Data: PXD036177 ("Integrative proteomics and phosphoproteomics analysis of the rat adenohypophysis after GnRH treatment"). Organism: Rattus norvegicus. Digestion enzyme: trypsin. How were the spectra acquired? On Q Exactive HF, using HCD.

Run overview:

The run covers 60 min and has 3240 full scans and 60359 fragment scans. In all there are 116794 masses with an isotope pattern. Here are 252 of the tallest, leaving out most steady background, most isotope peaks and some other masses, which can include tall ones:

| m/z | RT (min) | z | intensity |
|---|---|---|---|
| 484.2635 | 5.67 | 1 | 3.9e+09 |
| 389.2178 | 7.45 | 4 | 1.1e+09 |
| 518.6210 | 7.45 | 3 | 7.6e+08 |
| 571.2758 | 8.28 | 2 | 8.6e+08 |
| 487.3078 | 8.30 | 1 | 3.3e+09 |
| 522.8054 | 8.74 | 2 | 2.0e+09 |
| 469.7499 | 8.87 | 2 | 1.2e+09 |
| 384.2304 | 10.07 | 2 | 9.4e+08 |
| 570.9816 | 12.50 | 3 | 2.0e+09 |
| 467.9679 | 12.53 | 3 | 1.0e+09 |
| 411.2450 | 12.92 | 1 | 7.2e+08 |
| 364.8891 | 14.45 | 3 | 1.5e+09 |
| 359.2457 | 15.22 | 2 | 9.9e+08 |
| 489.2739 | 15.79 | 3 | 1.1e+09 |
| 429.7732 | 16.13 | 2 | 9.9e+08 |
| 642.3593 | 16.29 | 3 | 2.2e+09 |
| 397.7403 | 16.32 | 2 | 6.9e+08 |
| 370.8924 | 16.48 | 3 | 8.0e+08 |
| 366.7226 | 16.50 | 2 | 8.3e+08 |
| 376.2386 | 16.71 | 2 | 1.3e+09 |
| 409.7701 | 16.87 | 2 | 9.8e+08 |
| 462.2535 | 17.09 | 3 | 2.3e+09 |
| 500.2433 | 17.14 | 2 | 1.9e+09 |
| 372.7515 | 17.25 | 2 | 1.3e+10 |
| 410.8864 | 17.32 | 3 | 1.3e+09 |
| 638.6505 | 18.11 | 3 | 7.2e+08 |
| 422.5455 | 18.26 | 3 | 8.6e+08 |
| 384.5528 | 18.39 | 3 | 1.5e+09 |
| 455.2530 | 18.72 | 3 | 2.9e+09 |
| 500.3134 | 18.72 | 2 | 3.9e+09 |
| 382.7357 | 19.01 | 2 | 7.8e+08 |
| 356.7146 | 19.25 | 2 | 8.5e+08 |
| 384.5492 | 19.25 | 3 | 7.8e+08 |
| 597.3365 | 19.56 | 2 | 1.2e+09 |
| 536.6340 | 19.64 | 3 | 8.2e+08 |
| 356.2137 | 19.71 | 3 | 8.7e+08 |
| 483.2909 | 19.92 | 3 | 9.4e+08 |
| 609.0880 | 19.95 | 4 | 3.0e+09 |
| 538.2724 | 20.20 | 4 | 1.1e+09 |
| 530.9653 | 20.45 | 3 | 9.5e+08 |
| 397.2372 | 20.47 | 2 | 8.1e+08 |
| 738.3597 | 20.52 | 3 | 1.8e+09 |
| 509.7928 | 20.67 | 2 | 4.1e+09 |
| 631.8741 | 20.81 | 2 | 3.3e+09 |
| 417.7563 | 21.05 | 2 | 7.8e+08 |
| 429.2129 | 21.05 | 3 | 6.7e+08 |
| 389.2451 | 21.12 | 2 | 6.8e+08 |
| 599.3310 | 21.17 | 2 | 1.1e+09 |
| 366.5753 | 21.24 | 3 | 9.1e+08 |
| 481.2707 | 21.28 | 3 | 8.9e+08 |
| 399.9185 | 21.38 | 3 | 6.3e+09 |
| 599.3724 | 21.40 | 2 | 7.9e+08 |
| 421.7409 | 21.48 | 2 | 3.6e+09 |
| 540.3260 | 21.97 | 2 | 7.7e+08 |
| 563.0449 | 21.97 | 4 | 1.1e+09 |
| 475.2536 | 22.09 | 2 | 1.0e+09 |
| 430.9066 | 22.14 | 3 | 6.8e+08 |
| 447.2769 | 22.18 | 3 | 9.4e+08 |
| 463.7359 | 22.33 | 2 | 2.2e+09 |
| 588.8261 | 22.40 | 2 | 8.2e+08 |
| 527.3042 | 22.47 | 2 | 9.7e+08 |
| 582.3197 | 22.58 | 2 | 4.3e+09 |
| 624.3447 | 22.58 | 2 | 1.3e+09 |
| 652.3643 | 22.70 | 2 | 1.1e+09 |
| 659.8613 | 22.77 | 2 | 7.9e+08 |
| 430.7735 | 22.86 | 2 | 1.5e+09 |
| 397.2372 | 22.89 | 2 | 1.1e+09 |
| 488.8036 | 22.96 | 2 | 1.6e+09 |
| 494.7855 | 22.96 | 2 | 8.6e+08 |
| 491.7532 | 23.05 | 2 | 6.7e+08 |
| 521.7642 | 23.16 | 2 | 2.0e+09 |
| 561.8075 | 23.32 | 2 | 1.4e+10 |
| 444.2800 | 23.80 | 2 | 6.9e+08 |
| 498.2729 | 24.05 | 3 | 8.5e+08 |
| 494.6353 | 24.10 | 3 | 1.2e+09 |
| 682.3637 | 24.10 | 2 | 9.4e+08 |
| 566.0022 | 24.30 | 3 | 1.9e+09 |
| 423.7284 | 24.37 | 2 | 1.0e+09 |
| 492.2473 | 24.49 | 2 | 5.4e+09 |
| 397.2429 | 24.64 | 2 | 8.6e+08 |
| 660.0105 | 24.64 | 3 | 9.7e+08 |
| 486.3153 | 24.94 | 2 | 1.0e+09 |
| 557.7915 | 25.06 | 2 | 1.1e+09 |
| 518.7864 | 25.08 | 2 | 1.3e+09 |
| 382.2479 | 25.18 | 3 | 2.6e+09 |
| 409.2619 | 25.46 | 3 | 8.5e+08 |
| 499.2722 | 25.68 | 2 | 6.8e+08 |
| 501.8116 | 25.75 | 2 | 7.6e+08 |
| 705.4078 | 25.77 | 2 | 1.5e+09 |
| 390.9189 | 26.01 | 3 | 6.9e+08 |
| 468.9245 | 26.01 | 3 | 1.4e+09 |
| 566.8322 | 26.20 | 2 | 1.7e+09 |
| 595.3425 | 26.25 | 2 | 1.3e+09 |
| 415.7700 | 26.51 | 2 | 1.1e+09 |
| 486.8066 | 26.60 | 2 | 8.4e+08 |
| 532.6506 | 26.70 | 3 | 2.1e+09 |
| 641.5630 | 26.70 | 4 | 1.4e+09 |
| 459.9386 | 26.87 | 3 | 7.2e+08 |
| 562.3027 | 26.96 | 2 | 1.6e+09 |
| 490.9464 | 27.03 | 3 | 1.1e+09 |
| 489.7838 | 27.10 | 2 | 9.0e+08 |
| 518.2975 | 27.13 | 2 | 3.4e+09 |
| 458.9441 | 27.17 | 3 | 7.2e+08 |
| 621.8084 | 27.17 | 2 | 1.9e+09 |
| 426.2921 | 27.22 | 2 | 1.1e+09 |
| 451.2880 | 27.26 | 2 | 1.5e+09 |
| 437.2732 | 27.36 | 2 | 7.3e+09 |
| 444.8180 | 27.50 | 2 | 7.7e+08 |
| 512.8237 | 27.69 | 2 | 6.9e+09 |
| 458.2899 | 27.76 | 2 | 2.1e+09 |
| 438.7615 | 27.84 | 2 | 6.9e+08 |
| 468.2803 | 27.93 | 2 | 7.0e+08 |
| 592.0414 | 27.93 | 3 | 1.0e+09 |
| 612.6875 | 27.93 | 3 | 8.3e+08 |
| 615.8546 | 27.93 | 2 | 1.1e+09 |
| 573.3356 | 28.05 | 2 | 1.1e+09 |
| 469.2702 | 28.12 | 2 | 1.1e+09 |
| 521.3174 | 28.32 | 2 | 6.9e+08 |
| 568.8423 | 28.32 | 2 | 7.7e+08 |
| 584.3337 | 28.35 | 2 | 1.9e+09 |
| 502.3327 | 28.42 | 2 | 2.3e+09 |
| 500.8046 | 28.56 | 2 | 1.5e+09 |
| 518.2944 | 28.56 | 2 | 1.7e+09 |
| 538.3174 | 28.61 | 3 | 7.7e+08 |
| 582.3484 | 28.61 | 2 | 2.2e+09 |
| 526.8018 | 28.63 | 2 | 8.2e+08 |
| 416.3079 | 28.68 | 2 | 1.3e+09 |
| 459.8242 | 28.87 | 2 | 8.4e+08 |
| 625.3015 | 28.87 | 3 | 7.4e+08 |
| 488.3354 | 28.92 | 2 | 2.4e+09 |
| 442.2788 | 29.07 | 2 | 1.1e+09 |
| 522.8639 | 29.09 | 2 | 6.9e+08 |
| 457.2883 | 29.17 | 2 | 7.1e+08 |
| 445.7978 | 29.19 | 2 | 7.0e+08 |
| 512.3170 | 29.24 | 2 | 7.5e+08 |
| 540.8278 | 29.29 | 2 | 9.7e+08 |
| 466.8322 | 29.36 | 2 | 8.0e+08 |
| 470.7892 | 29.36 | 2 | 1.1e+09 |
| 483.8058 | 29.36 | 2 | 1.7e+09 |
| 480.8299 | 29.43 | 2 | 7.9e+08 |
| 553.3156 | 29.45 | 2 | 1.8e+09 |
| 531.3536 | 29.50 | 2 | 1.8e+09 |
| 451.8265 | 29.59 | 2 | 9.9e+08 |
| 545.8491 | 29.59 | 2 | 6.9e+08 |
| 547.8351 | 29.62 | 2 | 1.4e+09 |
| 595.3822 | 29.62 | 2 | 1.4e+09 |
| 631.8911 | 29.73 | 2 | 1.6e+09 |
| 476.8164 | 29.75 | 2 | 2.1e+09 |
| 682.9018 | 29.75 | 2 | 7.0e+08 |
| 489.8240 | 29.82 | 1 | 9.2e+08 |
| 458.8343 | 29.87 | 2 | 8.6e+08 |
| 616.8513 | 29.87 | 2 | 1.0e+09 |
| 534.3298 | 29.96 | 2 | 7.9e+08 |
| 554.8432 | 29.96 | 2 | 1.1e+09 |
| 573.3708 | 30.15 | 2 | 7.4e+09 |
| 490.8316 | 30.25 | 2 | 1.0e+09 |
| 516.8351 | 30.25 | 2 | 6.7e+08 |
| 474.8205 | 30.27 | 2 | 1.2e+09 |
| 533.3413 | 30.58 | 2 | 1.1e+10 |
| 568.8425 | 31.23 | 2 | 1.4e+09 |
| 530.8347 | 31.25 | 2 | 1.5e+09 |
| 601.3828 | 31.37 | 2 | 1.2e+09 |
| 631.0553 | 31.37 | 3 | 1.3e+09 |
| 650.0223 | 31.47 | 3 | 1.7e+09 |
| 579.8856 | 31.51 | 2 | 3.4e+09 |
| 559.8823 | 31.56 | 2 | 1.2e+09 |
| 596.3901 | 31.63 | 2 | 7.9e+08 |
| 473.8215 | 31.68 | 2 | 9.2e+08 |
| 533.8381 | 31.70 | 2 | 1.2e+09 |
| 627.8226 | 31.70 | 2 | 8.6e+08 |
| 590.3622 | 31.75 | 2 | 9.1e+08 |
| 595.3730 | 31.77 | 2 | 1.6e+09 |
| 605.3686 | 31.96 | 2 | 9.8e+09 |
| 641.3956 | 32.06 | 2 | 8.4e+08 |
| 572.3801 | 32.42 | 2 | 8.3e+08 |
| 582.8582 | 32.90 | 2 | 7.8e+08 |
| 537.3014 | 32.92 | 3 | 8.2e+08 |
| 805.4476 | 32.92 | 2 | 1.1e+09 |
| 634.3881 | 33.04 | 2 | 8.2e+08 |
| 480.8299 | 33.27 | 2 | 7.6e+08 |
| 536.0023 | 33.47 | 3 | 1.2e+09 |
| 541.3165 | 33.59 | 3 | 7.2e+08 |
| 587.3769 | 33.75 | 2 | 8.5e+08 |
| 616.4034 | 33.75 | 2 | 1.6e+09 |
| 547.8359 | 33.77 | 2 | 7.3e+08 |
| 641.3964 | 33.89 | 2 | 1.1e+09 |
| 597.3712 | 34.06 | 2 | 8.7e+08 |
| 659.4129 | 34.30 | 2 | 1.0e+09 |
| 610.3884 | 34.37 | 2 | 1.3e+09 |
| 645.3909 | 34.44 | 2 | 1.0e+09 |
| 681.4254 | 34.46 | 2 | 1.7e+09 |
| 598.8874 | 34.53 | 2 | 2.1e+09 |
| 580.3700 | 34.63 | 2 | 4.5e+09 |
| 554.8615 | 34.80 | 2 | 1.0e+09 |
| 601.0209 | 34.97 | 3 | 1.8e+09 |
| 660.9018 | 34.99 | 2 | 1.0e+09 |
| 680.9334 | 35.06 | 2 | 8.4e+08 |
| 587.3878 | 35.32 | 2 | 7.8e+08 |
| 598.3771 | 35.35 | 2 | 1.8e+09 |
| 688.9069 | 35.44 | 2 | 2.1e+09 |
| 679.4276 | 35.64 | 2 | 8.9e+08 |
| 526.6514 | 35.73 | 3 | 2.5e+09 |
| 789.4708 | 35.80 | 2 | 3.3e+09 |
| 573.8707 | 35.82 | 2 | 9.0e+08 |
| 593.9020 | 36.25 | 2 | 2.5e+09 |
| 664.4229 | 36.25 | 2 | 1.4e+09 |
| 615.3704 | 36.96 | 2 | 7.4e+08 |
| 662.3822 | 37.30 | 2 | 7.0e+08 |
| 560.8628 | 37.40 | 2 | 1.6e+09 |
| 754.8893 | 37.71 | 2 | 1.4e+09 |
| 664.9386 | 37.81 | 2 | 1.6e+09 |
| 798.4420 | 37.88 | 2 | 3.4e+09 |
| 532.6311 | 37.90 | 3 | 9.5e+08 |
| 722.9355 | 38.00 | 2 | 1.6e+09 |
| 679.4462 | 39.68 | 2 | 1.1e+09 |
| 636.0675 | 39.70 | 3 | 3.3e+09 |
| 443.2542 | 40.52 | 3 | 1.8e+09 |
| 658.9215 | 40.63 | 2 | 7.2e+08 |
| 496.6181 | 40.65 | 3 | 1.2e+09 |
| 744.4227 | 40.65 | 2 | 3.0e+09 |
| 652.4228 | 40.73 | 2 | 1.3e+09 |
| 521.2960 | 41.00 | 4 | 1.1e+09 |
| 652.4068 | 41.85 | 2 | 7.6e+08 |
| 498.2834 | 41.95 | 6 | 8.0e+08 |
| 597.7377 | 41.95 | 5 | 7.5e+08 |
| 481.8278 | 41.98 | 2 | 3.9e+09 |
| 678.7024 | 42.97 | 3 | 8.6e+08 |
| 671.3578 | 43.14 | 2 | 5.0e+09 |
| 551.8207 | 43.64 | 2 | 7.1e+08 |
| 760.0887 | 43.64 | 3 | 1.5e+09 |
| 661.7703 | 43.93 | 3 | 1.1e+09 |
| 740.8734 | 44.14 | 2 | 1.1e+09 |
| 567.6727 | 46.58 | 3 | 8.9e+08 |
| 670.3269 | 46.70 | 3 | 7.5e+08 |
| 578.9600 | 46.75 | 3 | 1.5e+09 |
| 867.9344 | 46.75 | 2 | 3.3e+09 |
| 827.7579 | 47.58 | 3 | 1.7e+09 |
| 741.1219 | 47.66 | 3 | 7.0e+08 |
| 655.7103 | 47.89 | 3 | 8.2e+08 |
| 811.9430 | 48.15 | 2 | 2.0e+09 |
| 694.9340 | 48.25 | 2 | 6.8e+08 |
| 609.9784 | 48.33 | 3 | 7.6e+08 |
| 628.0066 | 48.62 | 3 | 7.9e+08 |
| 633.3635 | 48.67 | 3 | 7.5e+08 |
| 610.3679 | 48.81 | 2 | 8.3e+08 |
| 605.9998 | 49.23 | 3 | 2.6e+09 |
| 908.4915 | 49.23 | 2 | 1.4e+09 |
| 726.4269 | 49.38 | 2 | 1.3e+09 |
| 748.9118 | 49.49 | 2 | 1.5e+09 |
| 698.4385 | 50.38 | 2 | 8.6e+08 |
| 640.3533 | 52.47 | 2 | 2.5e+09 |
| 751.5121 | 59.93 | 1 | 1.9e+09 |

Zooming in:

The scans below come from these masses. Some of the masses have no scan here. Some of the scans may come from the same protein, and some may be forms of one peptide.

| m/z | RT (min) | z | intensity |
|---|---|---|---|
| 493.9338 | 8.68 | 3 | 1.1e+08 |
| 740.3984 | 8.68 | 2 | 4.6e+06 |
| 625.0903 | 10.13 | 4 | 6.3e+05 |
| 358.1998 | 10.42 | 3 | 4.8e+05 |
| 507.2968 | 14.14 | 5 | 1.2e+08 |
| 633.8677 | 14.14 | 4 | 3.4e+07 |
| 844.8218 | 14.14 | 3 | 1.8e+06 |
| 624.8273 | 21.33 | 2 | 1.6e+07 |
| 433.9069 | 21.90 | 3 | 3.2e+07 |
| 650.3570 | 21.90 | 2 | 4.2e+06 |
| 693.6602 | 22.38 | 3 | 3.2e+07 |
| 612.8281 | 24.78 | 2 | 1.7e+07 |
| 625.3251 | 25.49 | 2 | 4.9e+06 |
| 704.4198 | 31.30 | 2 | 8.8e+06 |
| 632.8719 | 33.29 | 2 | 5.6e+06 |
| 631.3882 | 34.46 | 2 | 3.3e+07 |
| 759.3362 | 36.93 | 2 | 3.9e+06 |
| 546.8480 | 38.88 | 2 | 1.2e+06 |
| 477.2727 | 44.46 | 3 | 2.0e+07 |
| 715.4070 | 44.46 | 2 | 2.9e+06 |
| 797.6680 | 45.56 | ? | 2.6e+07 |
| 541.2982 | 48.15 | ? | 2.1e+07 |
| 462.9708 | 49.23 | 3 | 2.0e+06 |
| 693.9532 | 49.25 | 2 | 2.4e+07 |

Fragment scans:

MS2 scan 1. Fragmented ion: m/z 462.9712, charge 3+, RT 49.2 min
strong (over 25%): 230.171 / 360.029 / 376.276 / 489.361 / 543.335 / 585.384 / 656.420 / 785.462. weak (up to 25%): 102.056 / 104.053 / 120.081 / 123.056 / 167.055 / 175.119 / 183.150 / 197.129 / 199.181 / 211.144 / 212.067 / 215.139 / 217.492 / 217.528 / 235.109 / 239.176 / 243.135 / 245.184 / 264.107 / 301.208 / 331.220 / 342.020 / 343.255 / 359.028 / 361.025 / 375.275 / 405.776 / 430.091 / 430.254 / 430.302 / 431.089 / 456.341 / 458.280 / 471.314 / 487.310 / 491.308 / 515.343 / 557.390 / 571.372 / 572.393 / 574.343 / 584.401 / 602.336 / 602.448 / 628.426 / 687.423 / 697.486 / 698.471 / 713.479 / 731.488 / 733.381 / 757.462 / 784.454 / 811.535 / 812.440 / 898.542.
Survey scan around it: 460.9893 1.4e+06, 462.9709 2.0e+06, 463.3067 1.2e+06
Likeliest peptide: [TMT6plex]-AELLEIIK[TMT6plex] [secure]
Source protein: Putative pre-mRNA-splicing factor ATP-dependent RNA helicase DHX32 (Dhx32, A6HX39)
Explained peaks:
102.056 Imm-E
215.139 int(EL-CO)
230.171 cleaved tag
243.135 int(EL)
245.184 y2²⁺
301.208 b1
376.276 y1
430.254 b2
489.361 y2
515.343 a3
543.335 b3
602.448 y3
628.426 a4
656.420 b4
713.479 y4-H2O
731.488 y4
757.462 a5
785.462 b5
898.542 b6

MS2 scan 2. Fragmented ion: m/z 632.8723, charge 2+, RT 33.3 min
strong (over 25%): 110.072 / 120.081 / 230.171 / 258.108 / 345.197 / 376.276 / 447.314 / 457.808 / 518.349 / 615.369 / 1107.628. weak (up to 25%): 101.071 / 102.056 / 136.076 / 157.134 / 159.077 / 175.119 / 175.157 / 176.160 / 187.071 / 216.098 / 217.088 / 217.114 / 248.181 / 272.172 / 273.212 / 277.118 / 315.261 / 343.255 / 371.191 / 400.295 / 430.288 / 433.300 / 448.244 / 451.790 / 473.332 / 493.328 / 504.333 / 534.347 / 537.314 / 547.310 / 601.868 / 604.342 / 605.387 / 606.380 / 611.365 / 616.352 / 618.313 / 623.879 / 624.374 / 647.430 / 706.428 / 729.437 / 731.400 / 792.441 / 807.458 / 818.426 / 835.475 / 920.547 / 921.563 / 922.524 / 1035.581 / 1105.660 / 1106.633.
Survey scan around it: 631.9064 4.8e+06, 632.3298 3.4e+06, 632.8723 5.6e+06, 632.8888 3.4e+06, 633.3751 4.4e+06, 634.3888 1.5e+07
Likeliest peptide: [TMT6plex]-DLC[Carbamidomethyl]LSAK[TMT6plex] [secure]
Source protein: XIAP associated factor 1 (Xaf1, A0ABK0M5E1)
Explained peaks:
230.171 cleaved tag
345.197 b1
376.276 y1
430.288 a2
447.314 y2
534.347 y3
618.313 b3
647.430 y4
731.400 b4
807.458 y5
818.426 b5
920.547 y6

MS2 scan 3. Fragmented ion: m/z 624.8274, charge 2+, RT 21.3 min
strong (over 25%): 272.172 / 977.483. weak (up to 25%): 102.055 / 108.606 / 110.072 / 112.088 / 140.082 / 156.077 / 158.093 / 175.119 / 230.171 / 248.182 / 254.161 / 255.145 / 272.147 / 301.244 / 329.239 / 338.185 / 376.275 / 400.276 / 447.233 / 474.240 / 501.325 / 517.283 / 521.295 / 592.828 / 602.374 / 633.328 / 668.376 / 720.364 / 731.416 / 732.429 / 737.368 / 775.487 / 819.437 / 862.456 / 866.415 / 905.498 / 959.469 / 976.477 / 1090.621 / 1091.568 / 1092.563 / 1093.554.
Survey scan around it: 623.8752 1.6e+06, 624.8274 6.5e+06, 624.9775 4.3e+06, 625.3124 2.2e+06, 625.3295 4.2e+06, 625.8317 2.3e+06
Likeliest peptide: [TMT6plex]-VATTEMDPR [secure]
Source protein: RCG25289 (Epm2aip1, A6I3J2)
Explained peaks:
102.055 Imm-E
112.088 Imm-R-NH3
158.093 y1-NH3
175.119 y1
230.171 cleaved tag
254.161 y2-H2O
255.145 y2-NH3
272.172 y2
301.244 a1
329.239 b1
400.276 b2
501.325 b3
602.374 b4
731.416 b5
862.456 b6
959.469 b7-H2O
977.483 b7
Probably co-isolated: [TMT6plex]-GYATDESTVSSVQGSR [z=3] - y4 447.233, b3 521.295, y6 633.328, y7 720.364, b5 737.368, y8 819.437, b6 866.415

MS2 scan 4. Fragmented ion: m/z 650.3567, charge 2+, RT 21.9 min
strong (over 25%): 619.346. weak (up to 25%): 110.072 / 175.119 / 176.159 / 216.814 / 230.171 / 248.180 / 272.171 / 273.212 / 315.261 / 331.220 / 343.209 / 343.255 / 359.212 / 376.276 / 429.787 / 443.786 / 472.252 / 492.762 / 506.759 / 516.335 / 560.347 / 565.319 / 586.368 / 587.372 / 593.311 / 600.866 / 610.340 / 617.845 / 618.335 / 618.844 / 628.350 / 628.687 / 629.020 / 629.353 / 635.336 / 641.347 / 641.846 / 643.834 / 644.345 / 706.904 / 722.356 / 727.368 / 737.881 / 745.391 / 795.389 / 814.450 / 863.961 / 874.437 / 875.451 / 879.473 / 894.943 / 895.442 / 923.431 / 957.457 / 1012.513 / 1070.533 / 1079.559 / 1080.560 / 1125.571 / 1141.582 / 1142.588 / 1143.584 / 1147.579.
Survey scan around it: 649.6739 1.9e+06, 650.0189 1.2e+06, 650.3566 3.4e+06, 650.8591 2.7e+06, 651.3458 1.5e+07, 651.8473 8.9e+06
Likeliest peptide: [TMT6plex]-LTEAC[Carbamidomethyl]AHLR [probable]
Source protein: Chronophin (Pdxp, Q8VD52)
Explained peaks:
110.072 Imm-H
175.119 y1
230.171 cleaved tag
315.261 a1
343.255 b1
506.759 b7²⁺
641.347 parent-H2O²⁺
641.846 parent-NH3²⁺
727.368 y6
875.451 b6
957.457 y8
1012.513 b7

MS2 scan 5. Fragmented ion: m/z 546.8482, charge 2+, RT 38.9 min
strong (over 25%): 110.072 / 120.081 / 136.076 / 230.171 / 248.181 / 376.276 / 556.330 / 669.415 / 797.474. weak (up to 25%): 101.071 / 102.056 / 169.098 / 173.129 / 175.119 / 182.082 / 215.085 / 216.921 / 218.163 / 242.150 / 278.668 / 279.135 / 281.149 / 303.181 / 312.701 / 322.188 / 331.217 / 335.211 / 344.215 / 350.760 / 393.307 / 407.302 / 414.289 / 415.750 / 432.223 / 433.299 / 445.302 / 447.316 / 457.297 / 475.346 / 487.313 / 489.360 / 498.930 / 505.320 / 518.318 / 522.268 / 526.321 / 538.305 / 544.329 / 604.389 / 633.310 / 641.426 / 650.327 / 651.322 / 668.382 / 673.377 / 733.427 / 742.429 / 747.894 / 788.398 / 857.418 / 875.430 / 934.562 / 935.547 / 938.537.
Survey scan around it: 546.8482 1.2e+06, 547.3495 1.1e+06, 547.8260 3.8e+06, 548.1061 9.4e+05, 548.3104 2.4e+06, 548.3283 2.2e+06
Likeliest peptide: unidentified

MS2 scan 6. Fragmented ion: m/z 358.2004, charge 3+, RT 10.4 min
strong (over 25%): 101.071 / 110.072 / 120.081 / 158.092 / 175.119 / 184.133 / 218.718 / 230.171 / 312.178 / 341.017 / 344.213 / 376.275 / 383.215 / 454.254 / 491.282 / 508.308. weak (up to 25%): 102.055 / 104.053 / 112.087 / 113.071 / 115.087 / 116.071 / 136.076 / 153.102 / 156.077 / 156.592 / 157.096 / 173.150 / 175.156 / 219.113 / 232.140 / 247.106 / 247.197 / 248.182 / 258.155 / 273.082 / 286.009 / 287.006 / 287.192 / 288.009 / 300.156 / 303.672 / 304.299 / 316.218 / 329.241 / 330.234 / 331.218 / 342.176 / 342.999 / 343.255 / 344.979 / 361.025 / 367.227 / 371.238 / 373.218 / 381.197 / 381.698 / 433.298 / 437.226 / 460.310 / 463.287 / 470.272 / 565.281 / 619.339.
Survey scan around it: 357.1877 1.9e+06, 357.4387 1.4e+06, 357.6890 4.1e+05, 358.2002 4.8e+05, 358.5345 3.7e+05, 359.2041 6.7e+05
Likeliest peptide: [TMT6plex]-NFQAAHR [secure]
Source protein: a variant or close relative of PC4 and SFRS1-interacting protein (Psip1, Q812D1)
Explained peaks:
101.071 Imm-Q
110.072 Imm-H
112.087 Imm-R-NH3
120.081 Imm-F
156.592 y2²⁺
158.092 y1-NH3
175.119 y1
230.171 cleaved tag
312.178 y2
316.218 a1
344.213 b1
383.215 y3
437.226 y4-NH3
454.254 y4
463.287 a2
491.282 b2
565.281 y5-NH3
619.339 b3

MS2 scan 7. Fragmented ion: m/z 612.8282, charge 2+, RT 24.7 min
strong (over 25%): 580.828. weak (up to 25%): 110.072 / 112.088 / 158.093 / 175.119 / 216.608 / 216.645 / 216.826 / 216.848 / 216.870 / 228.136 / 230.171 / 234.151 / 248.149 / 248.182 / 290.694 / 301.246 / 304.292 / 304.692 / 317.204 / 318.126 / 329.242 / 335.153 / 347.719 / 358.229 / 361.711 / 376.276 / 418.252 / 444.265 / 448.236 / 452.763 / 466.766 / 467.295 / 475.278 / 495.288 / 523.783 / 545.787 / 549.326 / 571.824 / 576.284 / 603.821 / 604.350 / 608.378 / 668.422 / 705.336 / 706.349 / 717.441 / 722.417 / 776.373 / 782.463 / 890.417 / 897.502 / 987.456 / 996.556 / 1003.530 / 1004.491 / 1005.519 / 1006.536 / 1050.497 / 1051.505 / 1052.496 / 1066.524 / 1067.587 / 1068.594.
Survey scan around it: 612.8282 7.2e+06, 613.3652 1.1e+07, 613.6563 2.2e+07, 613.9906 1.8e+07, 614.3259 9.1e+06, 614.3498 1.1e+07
Likeliest peptide: [TMT6plex]-SLSSLM[Oxidation]GER [probable]
Source protein: Proton myo-inositol cotransporter (Slc2a13, Q921A2)
Explained peaks:
112.088 Imm-R-NH3
158.093 y1-NH3
175.119 y1
230.171 cleaved tag
317.204 b1
580.828 parent-CH4SO²⁺
603.821 parent-H2O²⁺
604.350 b4
717.441 b5
Probably co-isolated: [TMT6plex]-QHLNLNNAEQLC[Carbamidomethyl]R [z=3] - y3 448.236, b2 495.288, y5 705.336, b4 722.417, y6 776.373, y7 890.417

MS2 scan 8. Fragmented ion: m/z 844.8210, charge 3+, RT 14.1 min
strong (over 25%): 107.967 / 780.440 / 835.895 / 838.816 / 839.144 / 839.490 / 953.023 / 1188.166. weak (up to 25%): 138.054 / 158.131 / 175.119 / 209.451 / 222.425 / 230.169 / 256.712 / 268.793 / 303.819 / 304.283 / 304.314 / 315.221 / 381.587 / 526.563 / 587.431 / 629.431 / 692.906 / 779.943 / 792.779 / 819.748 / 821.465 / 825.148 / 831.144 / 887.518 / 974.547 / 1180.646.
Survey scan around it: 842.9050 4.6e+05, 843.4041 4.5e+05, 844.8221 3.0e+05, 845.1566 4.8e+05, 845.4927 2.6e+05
Likeliest peptide: [TMT6plex]-K[TMT6plex]EEEGQK[TMT6plex]EEEK[TMT6plex]PR [probable]
Source protein: PC4 and SFRS1-interacting protein (Psip1, Q812D1)
Explained peaks:
175.119 y1
230.169 cleaved tag
315.221 y3²⁺
587.431 b1
629.431 y3
779.943 y9²⁺
780.440 y9²⁺+i
838.816 parent-H2O³⁺
839.144 parent-NH3³⁺
887.518 y5
974.547 b4

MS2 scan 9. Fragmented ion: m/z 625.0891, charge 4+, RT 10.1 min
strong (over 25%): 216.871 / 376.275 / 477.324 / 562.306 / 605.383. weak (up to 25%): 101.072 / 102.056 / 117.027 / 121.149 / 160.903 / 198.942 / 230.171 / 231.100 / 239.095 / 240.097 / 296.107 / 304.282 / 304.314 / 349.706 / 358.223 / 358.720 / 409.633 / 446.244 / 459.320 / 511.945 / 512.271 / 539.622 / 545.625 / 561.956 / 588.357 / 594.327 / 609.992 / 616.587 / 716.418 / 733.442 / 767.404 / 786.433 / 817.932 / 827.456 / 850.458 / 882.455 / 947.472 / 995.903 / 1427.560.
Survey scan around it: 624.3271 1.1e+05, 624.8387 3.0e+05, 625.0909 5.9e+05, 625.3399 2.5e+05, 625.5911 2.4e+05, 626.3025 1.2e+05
Likeliest peptide: [TMT6plex]-RK[TMT6plex]QEEQM[Oxidation]ETEQQTK[TMT6plex] as its M+1 isotope [favoured]
Source protein: PC4 and SFRS1-interacting protein (Psip1, Q812D1), if the peptide is right
Explained peaks:
101.072 Imm-Q
102.056 Imm-E
230.171 cleaved tag
231.100 int(ET)
358.223 y4-H2O²⁺
376.275 y1
477.324 y2
511.945 b8³⁺
545.625 b9³⁺
588.357 y3-NH3
605.383 y3
716.418 y4-NH3
733.442 y4
767.404 b8²⁺
817.932 b9²⁺
882.455 b10²⁺

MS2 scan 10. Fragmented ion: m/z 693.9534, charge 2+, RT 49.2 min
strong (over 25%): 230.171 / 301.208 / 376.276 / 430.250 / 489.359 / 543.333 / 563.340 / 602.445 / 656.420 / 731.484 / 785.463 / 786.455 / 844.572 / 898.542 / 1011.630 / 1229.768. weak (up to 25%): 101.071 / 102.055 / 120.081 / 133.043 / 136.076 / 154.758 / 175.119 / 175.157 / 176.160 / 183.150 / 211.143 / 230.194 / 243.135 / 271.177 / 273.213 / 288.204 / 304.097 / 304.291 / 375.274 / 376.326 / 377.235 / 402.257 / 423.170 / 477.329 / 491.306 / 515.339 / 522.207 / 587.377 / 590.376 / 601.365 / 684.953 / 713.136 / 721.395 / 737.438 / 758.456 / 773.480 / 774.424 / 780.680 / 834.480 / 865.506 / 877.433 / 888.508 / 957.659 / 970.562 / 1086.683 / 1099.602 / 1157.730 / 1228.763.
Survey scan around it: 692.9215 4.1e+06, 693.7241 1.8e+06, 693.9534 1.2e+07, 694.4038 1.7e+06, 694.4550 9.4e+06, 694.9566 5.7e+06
The same neutral mass as scan 1, at another charge and at about the same time. Recurring here: that scan's b3, b4, b5, b6, y1, y2, y3 and y4.
Likeliest peptide: [TMT6plex]-AELLEIIK[TMT6plex] [secure]
Source protein: Putative pre-mRNA-splicing factor ATP-dependent RNA helicase DHX32 (Dhx32, A6HX39)
Explained peaks:
102.055 Imm-E
230.171 cleaved tag
243.135 int(EL)
273.213 a1
301.208 b1
376.276 y1
402.257 a2
430.250 b2
489.359 y2
515.339 a3
543.333 b3
602.445 y3
656.420 b4
684.953 parent-H2O²⁺
731.484 y4
785.463 b5
844.572 y5
898.542 b6
957.659 y6
1011.630 b7
Probably co-isolated: [TMT6plex]-YGIPLC[Carbamidomethyl]QAILDETK[TMT6plex] [z=3] - b3 563.340, y4 721.395, b5 773.480, y5 834.480

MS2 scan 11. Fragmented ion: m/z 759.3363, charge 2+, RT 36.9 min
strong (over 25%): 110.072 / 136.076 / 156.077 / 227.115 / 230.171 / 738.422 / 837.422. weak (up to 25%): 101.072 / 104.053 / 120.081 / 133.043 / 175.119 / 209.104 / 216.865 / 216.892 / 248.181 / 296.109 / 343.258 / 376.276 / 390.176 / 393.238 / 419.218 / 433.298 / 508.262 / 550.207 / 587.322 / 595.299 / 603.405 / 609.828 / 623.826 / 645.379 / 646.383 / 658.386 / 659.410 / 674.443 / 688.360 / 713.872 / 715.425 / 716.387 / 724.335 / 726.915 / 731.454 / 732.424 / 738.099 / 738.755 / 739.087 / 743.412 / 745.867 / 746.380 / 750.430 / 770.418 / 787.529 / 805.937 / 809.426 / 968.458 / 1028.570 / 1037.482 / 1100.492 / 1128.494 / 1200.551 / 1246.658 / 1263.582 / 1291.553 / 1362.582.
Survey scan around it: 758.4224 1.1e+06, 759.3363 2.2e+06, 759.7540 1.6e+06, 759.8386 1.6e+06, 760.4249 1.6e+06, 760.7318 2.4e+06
Likeliest peptide: [TMT6plex]-YDSELMC[Carbamidomethyl]YAH [secure]
Source protein: Di-N-acetylchitobiase (Ctbs, Q01460)
Explained peaks:
104.053 Imm-M
110.072 Imm-H
133.043 Imm-C(cam)
136.076 Imm-Y
156.077 y1
209.104 y2-H2O
227.115 y2
230.171 cleaved tag
390.176 y3
393.238 b1
508.262 b2
550.207 y4
595.299 b3
724.335 b4
809.426 a5
837.422 b5
968.458 b6
1100.492 a7
1128.494 b7
1291.553 b8
1362.582 b9

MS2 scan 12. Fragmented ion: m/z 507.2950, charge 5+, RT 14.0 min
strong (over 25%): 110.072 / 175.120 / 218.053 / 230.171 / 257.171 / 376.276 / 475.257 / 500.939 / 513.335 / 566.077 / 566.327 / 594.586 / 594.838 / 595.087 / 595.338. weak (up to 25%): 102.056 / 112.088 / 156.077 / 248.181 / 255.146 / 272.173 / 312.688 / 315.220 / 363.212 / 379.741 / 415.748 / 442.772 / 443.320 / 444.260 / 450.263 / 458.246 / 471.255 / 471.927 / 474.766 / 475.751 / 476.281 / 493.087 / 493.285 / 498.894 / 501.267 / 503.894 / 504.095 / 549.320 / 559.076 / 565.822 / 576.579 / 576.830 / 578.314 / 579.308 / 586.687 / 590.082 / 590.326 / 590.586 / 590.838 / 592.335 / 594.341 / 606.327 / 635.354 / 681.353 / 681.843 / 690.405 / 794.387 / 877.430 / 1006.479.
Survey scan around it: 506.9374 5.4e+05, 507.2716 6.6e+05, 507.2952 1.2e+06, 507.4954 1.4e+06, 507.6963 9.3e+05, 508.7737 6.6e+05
Likeliest peptide: [TMT6plex]-K[TMT6plex]EEEGQK[TMT6plex]EEEK[TMT6plex]PR [probable]
Source protein: PC4 and SFRS1-interacting protein (Psip1, Q812D1)
Explained peaks:
102.056 Imm-E
112.088 Imm-R-NH3
175.120 y1
230.171 cleaved tag
255.146 y2-NH3
272.173 y2
315.220 y3²⁺
379.741 y4²⁺
444.260 y5²⁺
503.894 parent-NH3⁵⁺
504.095 parent-NH3⁵⁺+i
549.320 b8³⁺
592.335 b9³⁺
635.354 b10³⁺

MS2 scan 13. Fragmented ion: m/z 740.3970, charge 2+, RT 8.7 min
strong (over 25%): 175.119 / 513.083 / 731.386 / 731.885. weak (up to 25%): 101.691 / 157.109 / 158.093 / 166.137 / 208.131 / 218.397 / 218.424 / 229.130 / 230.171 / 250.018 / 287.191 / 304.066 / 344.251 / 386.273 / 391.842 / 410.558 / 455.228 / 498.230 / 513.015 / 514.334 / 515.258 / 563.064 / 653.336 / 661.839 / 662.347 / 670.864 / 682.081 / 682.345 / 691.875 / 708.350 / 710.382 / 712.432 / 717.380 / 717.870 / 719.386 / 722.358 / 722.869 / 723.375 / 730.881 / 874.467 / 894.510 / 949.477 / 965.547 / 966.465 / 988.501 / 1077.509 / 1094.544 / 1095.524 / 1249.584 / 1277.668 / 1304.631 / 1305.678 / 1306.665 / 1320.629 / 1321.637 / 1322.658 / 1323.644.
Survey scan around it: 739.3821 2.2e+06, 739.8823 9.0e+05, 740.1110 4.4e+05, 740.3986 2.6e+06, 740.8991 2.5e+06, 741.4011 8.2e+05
Likeliest peptide: [TMT6plex]-RQPEPGAPGGER [probable]
Source protein: Proton myo-inositol cotransporter (Slc2a13, Q921A2)
Explained peaks:
157.109 y1-H2O
158.093 y1-NH3
175.119 y1
230.171 cleaved tag
386.273 b1
498.230 y5-NH3
514.334 b2
515.258 y5
653.336 b11²⁺
722.358 y8-H2O
731.386 parent-H2O²⁺
731.885 parent-NH3²⁺
894.510 b6
965.547 b7
966.465 y10
1077.509 y11-NH3
1094.544 y11
1305.678 b11

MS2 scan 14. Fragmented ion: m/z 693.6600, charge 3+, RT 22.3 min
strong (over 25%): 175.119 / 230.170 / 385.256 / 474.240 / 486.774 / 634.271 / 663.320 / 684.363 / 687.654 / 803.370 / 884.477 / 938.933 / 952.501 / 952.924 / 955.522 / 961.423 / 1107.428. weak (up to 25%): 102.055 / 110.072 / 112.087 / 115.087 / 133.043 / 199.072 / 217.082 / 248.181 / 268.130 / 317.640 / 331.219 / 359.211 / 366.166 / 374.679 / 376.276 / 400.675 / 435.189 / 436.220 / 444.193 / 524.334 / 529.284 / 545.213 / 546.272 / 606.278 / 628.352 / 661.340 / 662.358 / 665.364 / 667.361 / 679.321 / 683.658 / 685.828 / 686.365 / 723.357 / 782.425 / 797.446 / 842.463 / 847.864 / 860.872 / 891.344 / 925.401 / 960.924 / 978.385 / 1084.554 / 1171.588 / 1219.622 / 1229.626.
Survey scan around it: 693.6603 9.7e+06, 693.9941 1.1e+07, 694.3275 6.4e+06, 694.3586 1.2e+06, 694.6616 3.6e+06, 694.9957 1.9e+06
Likeliest peptide: [TMT6plex]-EDC[Carbamidomethyl]PC[Carbamidomethyl]SEASLC[Carbamidomethyl]RPIR [secure]
Source protein: Di-N-acetylchitobiase (Ctbs, Q01460)
Explained peaks:
102.055 Imm-E
112.087 Imm-R-NH3
133.043 Imm-C(cam)
175.119 y1
199.072 int(SE-H2O)
217.082 int(SE)
230.170 cleaved tag
331.219 a1
359.211 b1
385.256 y3
474.240 b2
486.774 y8²⁺
524.334 y4-NH3
606.278 a3
634.271 b3
684.363 y5-NH3
687.654 parent-H2O³⁺
723.357 y12²⁺
797.446 y6-NH3
803.370 y13²⁺
847.864 b12²⁺
884.477 y7-NH3
952.924 b14²⁺
955.522 y8-NH3
978.385 b6
1084.554 y9-NH3
1107.428 b7
1171.588 y10-NH3

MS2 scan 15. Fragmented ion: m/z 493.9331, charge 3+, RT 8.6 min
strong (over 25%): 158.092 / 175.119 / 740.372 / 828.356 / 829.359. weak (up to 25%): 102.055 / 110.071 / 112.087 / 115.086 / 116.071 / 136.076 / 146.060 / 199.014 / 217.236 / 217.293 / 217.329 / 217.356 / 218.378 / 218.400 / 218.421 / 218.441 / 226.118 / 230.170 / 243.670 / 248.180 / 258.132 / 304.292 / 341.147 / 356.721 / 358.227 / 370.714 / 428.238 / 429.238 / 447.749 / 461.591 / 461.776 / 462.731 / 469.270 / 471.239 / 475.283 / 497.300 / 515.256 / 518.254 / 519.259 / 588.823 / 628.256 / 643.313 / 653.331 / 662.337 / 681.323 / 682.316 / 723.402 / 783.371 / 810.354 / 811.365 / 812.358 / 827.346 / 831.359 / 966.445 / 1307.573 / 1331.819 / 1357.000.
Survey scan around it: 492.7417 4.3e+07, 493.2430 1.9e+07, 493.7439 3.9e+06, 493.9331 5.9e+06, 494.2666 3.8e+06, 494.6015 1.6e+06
Same neutral mass as scan 13, in a different charge state and at about the same time. The peaks in common include scan 13's b11²⁺, y1, y5 and y10.
Likeliest peptide: [TMT6plex]-RQPEPGAPGGER [secure]
Source protein: Proton myo-inositol cotransporter (Slc2a13, Q921A2)
Explained peaks:
102.055 Imm-E
112.087 Imm-R-NH3
158.092 y1-NH3
175.119 y1
226.118 int(PGA)
230.170 cleaved tag
258.132 y5²⁺
341.147 int(PGGE)
370.714 b4²⁺
447.749 b6²⁺
497.300 b2-NH3
515.256 y5
588.823 b10²⁺
643.313 y7
653.331 b11²⁺
723.402 b4-NH3
740.372 y8
966.445 y10

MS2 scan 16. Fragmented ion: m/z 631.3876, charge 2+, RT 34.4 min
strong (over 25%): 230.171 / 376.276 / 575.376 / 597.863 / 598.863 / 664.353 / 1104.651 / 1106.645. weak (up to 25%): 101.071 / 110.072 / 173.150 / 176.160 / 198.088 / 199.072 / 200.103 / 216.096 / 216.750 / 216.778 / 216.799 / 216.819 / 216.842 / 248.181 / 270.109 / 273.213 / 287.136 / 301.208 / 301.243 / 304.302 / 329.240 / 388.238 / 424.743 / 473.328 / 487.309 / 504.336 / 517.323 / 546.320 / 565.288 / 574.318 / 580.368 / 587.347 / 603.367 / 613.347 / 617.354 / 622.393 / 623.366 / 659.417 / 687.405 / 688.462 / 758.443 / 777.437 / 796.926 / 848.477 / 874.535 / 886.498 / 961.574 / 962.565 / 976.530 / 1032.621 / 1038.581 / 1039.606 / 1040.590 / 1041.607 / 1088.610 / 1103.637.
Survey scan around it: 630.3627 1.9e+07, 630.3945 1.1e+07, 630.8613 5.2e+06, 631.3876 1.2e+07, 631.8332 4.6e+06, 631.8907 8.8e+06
Likeliest peptide: [TMT6plex]-ASWIAQK[TMT6plex] [secure]
Source protein: Di-N-acetylchitobiase (Ctbs, Q01460)
Explained peaks:
101.071 Imm-Q
230.171 cleaved tag
273.213 a1
301.208 b1
376.276 y1
388.238 b2
487.309 y2-NH3
504.336 y2
546.320 a3
574.318 b3
575.376 y3
622.393 parent-H2O²⁺
687.405 b4
688.462 y4
758.443 b5
874.535 y5
886.498 b6
961.574 y6

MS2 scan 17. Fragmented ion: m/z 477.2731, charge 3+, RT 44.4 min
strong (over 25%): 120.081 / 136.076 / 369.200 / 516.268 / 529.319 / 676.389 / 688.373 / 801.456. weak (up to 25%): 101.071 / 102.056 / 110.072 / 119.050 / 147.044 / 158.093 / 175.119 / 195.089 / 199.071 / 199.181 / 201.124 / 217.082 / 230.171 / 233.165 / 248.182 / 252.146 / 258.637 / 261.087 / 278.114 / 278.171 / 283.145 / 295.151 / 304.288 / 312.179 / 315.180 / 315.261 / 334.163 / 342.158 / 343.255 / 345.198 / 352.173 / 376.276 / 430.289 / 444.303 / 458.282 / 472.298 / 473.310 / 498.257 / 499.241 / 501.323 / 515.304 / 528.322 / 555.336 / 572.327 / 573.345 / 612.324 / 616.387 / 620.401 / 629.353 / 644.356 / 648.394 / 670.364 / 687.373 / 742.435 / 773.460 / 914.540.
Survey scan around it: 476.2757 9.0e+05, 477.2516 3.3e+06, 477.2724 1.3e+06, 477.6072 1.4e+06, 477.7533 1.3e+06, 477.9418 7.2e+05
Likeliest peptide: [TMT6plex]-LETDILFGHR [secure]
Source protein: Chronophin (Pdxp, Q8VD52)
Explained peaks:
102.056 Imm-E
110.072 Imm-H
120.081 Imm-F
158.093 y1-NH3
175.119 y1
195.089 int(GH)
199.071 int(TD-H2O)
217.082 int(TD)
230.171 cleaved tag
258.637 y4²⁺
295.151 y2-NH3
312.179 y2
315.180 y5²⁺
315.261 a1
342.158 int(FGH)
343.255 b1
352.173 y3-NH3
369.200 y3
444.303 a2
472.298 b2
498.257 y4-H2O
499.241 y4-NH3
516.268 y4
555.336 b3-H2O
573.345 b3
612.324 y5-NH3
629.353 y5
670.364 b4-H2O
688.373 b4
742.435 y6
773.460 a5
801.456 b5
914.540 b6

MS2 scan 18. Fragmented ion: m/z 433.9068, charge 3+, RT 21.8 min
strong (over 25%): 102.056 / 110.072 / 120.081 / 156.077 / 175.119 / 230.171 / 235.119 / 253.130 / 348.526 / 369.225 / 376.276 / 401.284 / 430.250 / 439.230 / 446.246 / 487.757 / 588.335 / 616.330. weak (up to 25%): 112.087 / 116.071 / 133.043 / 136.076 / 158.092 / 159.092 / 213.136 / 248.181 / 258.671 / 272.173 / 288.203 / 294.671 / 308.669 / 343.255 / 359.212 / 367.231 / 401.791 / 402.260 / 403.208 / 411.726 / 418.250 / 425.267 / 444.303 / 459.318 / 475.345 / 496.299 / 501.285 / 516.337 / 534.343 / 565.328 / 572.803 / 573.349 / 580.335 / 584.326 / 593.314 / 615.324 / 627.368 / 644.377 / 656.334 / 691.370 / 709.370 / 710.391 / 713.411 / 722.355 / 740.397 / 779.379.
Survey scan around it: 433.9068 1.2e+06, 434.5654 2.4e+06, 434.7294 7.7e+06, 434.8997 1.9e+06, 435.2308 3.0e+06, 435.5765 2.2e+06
Likeliest peptide: [TMT6plex]-LTEAC[Carbamidomethyl]AHLR [secure]
Source protein: Chronophin (Pdxp, Q8VD52)
Explained peaks:
102.056 Imm-E
110.072 Imm-H
112.087 Imm-R-NH3
133.043 Imm-C(cam)
158.092 y1-NH3
175.119 y1
213.136 y3²⁺
230.171 cleaved tag
288.203 y2
343.255 b1
425.267 y3
444.303 b2
496.299 y4
573.349 b3
644.377 b4
656.334 y5

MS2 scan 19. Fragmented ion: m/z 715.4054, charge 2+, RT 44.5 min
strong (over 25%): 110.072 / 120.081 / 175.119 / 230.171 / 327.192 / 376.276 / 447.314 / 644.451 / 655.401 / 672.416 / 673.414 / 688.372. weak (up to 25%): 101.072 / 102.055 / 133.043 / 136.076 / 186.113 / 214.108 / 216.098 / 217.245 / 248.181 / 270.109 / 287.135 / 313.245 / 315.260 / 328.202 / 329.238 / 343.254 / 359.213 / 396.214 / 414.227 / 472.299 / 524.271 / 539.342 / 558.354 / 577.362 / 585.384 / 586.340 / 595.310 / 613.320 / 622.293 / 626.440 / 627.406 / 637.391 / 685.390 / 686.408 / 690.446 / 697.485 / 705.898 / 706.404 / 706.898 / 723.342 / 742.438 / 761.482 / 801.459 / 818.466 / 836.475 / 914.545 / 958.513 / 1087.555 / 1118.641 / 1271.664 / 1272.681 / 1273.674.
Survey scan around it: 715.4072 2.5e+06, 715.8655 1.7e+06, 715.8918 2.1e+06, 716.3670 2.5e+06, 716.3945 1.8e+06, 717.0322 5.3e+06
The same neutral mass as scan 17, at another charge and at about the same time. Recurring here: scan 17's b1, b2, b4, b5, b6, y1 and y6.
Likeliest peptide: [TMT6plex]-LETDILFGHR [secure]
Source protein: Chronophin (Pdxp, Q8VD52)
Explained peaks:
102.055 Imm-E
110.072 Imm-H
120.081 Imm-F
175.119 y1
230.171 cleaved tag
315.260 a1
343.254 b1
472.299 b2
688.372 b4
706.404 parent-H2O²⁺
706.898 parent-NH3²⁺
742.438 y6
801.459 b5
914.545 b6
958.513 y8
1087.555 y9
1118.641 b8

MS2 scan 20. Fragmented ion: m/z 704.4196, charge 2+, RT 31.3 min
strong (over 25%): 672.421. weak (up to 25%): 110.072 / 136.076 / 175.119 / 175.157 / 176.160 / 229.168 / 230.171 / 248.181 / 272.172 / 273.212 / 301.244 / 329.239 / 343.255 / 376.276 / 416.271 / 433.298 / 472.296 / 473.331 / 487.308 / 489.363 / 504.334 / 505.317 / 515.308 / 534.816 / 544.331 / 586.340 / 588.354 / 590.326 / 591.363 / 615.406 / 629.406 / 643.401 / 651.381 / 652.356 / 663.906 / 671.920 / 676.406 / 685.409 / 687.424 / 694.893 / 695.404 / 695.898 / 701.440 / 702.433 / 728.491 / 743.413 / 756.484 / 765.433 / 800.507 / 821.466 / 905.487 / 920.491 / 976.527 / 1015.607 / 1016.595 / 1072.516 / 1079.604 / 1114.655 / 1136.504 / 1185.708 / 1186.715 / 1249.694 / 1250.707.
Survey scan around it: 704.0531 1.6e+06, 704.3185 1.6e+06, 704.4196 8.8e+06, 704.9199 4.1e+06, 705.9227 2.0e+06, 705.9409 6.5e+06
Likeliest peptide: [TMT6plex]-VSQVIM[Oxidation]EK[TMT6plex] [secure]
Source protein: PC4 and SFRS1-interacting protein (Psip1, Q812D1)
Explained peaks:
230.171 cleaved tag
301.244 a1
329.239 b1
376.276 y1
416.271 b2
487.308 y2-H2O
505.317 y2
544.331 b3
588.354 y3-CH4SO
615.406 a4
643.401 b4
652.356 y3
672.421 parent-CH4SO²⁺
695.898 parent-NH3²⁺
701.440 y4-CH4SO
728.491 a5
756.484 b5
765.433 y4
800.507 y5-CH4SO
1015.607 y7-CH4SO
1079.604 y7

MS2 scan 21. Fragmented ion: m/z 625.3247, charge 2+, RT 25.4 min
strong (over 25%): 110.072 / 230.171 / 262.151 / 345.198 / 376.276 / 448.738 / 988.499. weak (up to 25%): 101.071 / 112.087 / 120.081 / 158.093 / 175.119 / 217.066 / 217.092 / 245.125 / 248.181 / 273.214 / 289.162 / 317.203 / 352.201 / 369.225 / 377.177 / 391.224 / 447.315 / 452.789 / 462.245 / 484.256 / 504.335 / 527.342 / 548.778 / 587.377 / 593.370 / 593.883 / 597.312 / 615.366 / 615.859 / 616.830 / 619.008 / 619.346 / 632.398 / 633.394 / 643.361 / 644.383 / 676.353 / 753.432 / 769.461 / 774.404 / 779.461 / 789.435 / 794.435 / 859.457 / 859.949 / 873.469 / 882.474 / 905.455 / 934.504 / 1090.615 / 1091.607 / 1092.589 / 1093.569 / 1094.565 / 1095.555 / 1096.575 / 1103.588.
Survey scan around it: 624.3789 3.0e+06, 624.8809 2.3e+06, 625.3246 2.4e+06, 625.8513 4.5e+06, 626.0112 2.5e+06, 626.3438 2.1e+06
Likeliest peptide: unassigned

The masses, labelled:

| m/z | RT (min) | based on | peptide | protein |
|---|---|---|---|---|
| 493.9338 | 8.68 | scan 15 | [TMT6plex]-RQPEPGAPGGER | Slc2a13 |
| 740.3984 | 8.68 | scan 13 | [TMT6plex]-RQPEPGAPGGER | Slc2a13 |
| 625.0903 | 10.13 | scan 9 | [TMT6plex]-RK[TMT6plex]QEEQM[Oxidation]ETEQQTK[TMT6plex] as its M+1 isotope (uncertain) | Psip1, if the peptide is right |
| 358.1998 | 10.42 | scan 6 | [TMT6plex]-NFQAAHR | a variant or close relative of Psip1 |
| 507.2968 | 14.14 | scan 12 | [TMT6plex]-K[TMT6plex]EEEGQK[TMT6plex]EEEK[TMT6plex]PR | Psip1 |
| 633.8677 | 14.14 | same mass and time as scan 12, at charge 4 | [TMT6plex]-K[TMT6plex]EEEGQK[TMT6plex]EEEK[TMT6plex]PR | Psip1 |
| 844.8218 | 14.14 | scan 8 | [TMT6plex]-K[TMT6plex]EEEGQK[TMT6plex]EEEK[TMT6plex]PR | Psip1 |
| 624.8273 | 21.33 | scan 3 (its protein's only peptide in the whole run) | [TMT6plex]-VATTEMDPR | Epm2aip1 (rests on one peptide) |
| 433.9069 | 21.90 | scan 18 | [TMT6plex]-LTEAC[Carbamidomethyl]AHLR | Pdxp |
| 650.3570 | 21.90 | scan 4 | [TMT6plex]-LTEAC[Carbamidomethyl]AHLR | Pdxp |
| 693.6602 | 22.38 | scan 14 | [TMT6plex]-EDC[Carbamidomethyl]PC[Carbamidomethyl]SEASLC[Carbamidomethyl]RPIR | Ctbs |
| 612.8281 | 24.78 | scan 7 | [TMT6plex]-SLSSLM[Oxidation]GER | Slc2a13 |
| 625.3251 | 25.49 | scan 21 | unknown | - |
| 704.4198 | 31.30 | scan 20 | [TMT6plex]-VSQVIM[Oxidation]EK[TMT6plex] | Psip1 |
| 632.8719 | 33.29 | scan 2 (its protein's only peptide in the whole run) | [TMT6plex]-DLC[Carbamidomethyl]LSAK[TMT6plex] | Xaf1 (rests on one peptide) |
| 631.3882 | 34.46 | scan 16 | [TMT6plex]-ASWIAQK[TMT6plex] | Ctbs |
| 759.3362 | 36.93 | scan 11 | [TMT6plex]-YDSELMC[Carbamidomethyl]YAH | Ctbs |
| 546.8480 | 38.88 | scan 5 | unknown | - |
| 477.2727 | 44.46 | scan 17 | [TMT6plex]-LETDILFGHR | Pdxp |
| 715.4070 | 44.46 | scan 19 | [TMT6plex]-LETDILFGHR | Pdxp |
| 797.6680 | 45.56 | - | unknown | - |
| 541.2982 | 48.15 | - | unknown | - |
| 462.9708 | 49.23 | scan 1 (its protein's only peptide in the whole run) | [TMT6plex]-AELLEIIK[TMT6plex] | Dhx32 (rests on one peptide) |
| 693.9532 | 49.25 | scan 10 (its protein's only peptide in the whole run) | [TMT6plex]-AELLEIIK[TMT6plex] | Dhx32 (rests on one peptide) |

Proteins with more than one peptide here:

- Scans 4, 17, 18 and 19: 2 peptides of Chronophin (Pdxp, Q8VD52). These scans cover residues 155-163 and 236-245 of its 309 residues.
- Scans 6, 8, 12 and 20: 3 peptides of PC4 and SFRS1-interacting protein (Psip1, Q812D1) or of its close relatives. Scan 9 may belong here too.
- Scans 7, 13 and 15: 2 peptides of Proton myo-inositol cotransporter (Slc2a13, Q921A2). These scans cover residues 15-23 and 26-37 of its 637 residues.
- Scans 11, 14 and 16: 3 peptides of Di-N-acetylchitobiase (Ctbs, Q01460). These scans cover residues 24-38, 72-81 and 105-111 of its 367 residues.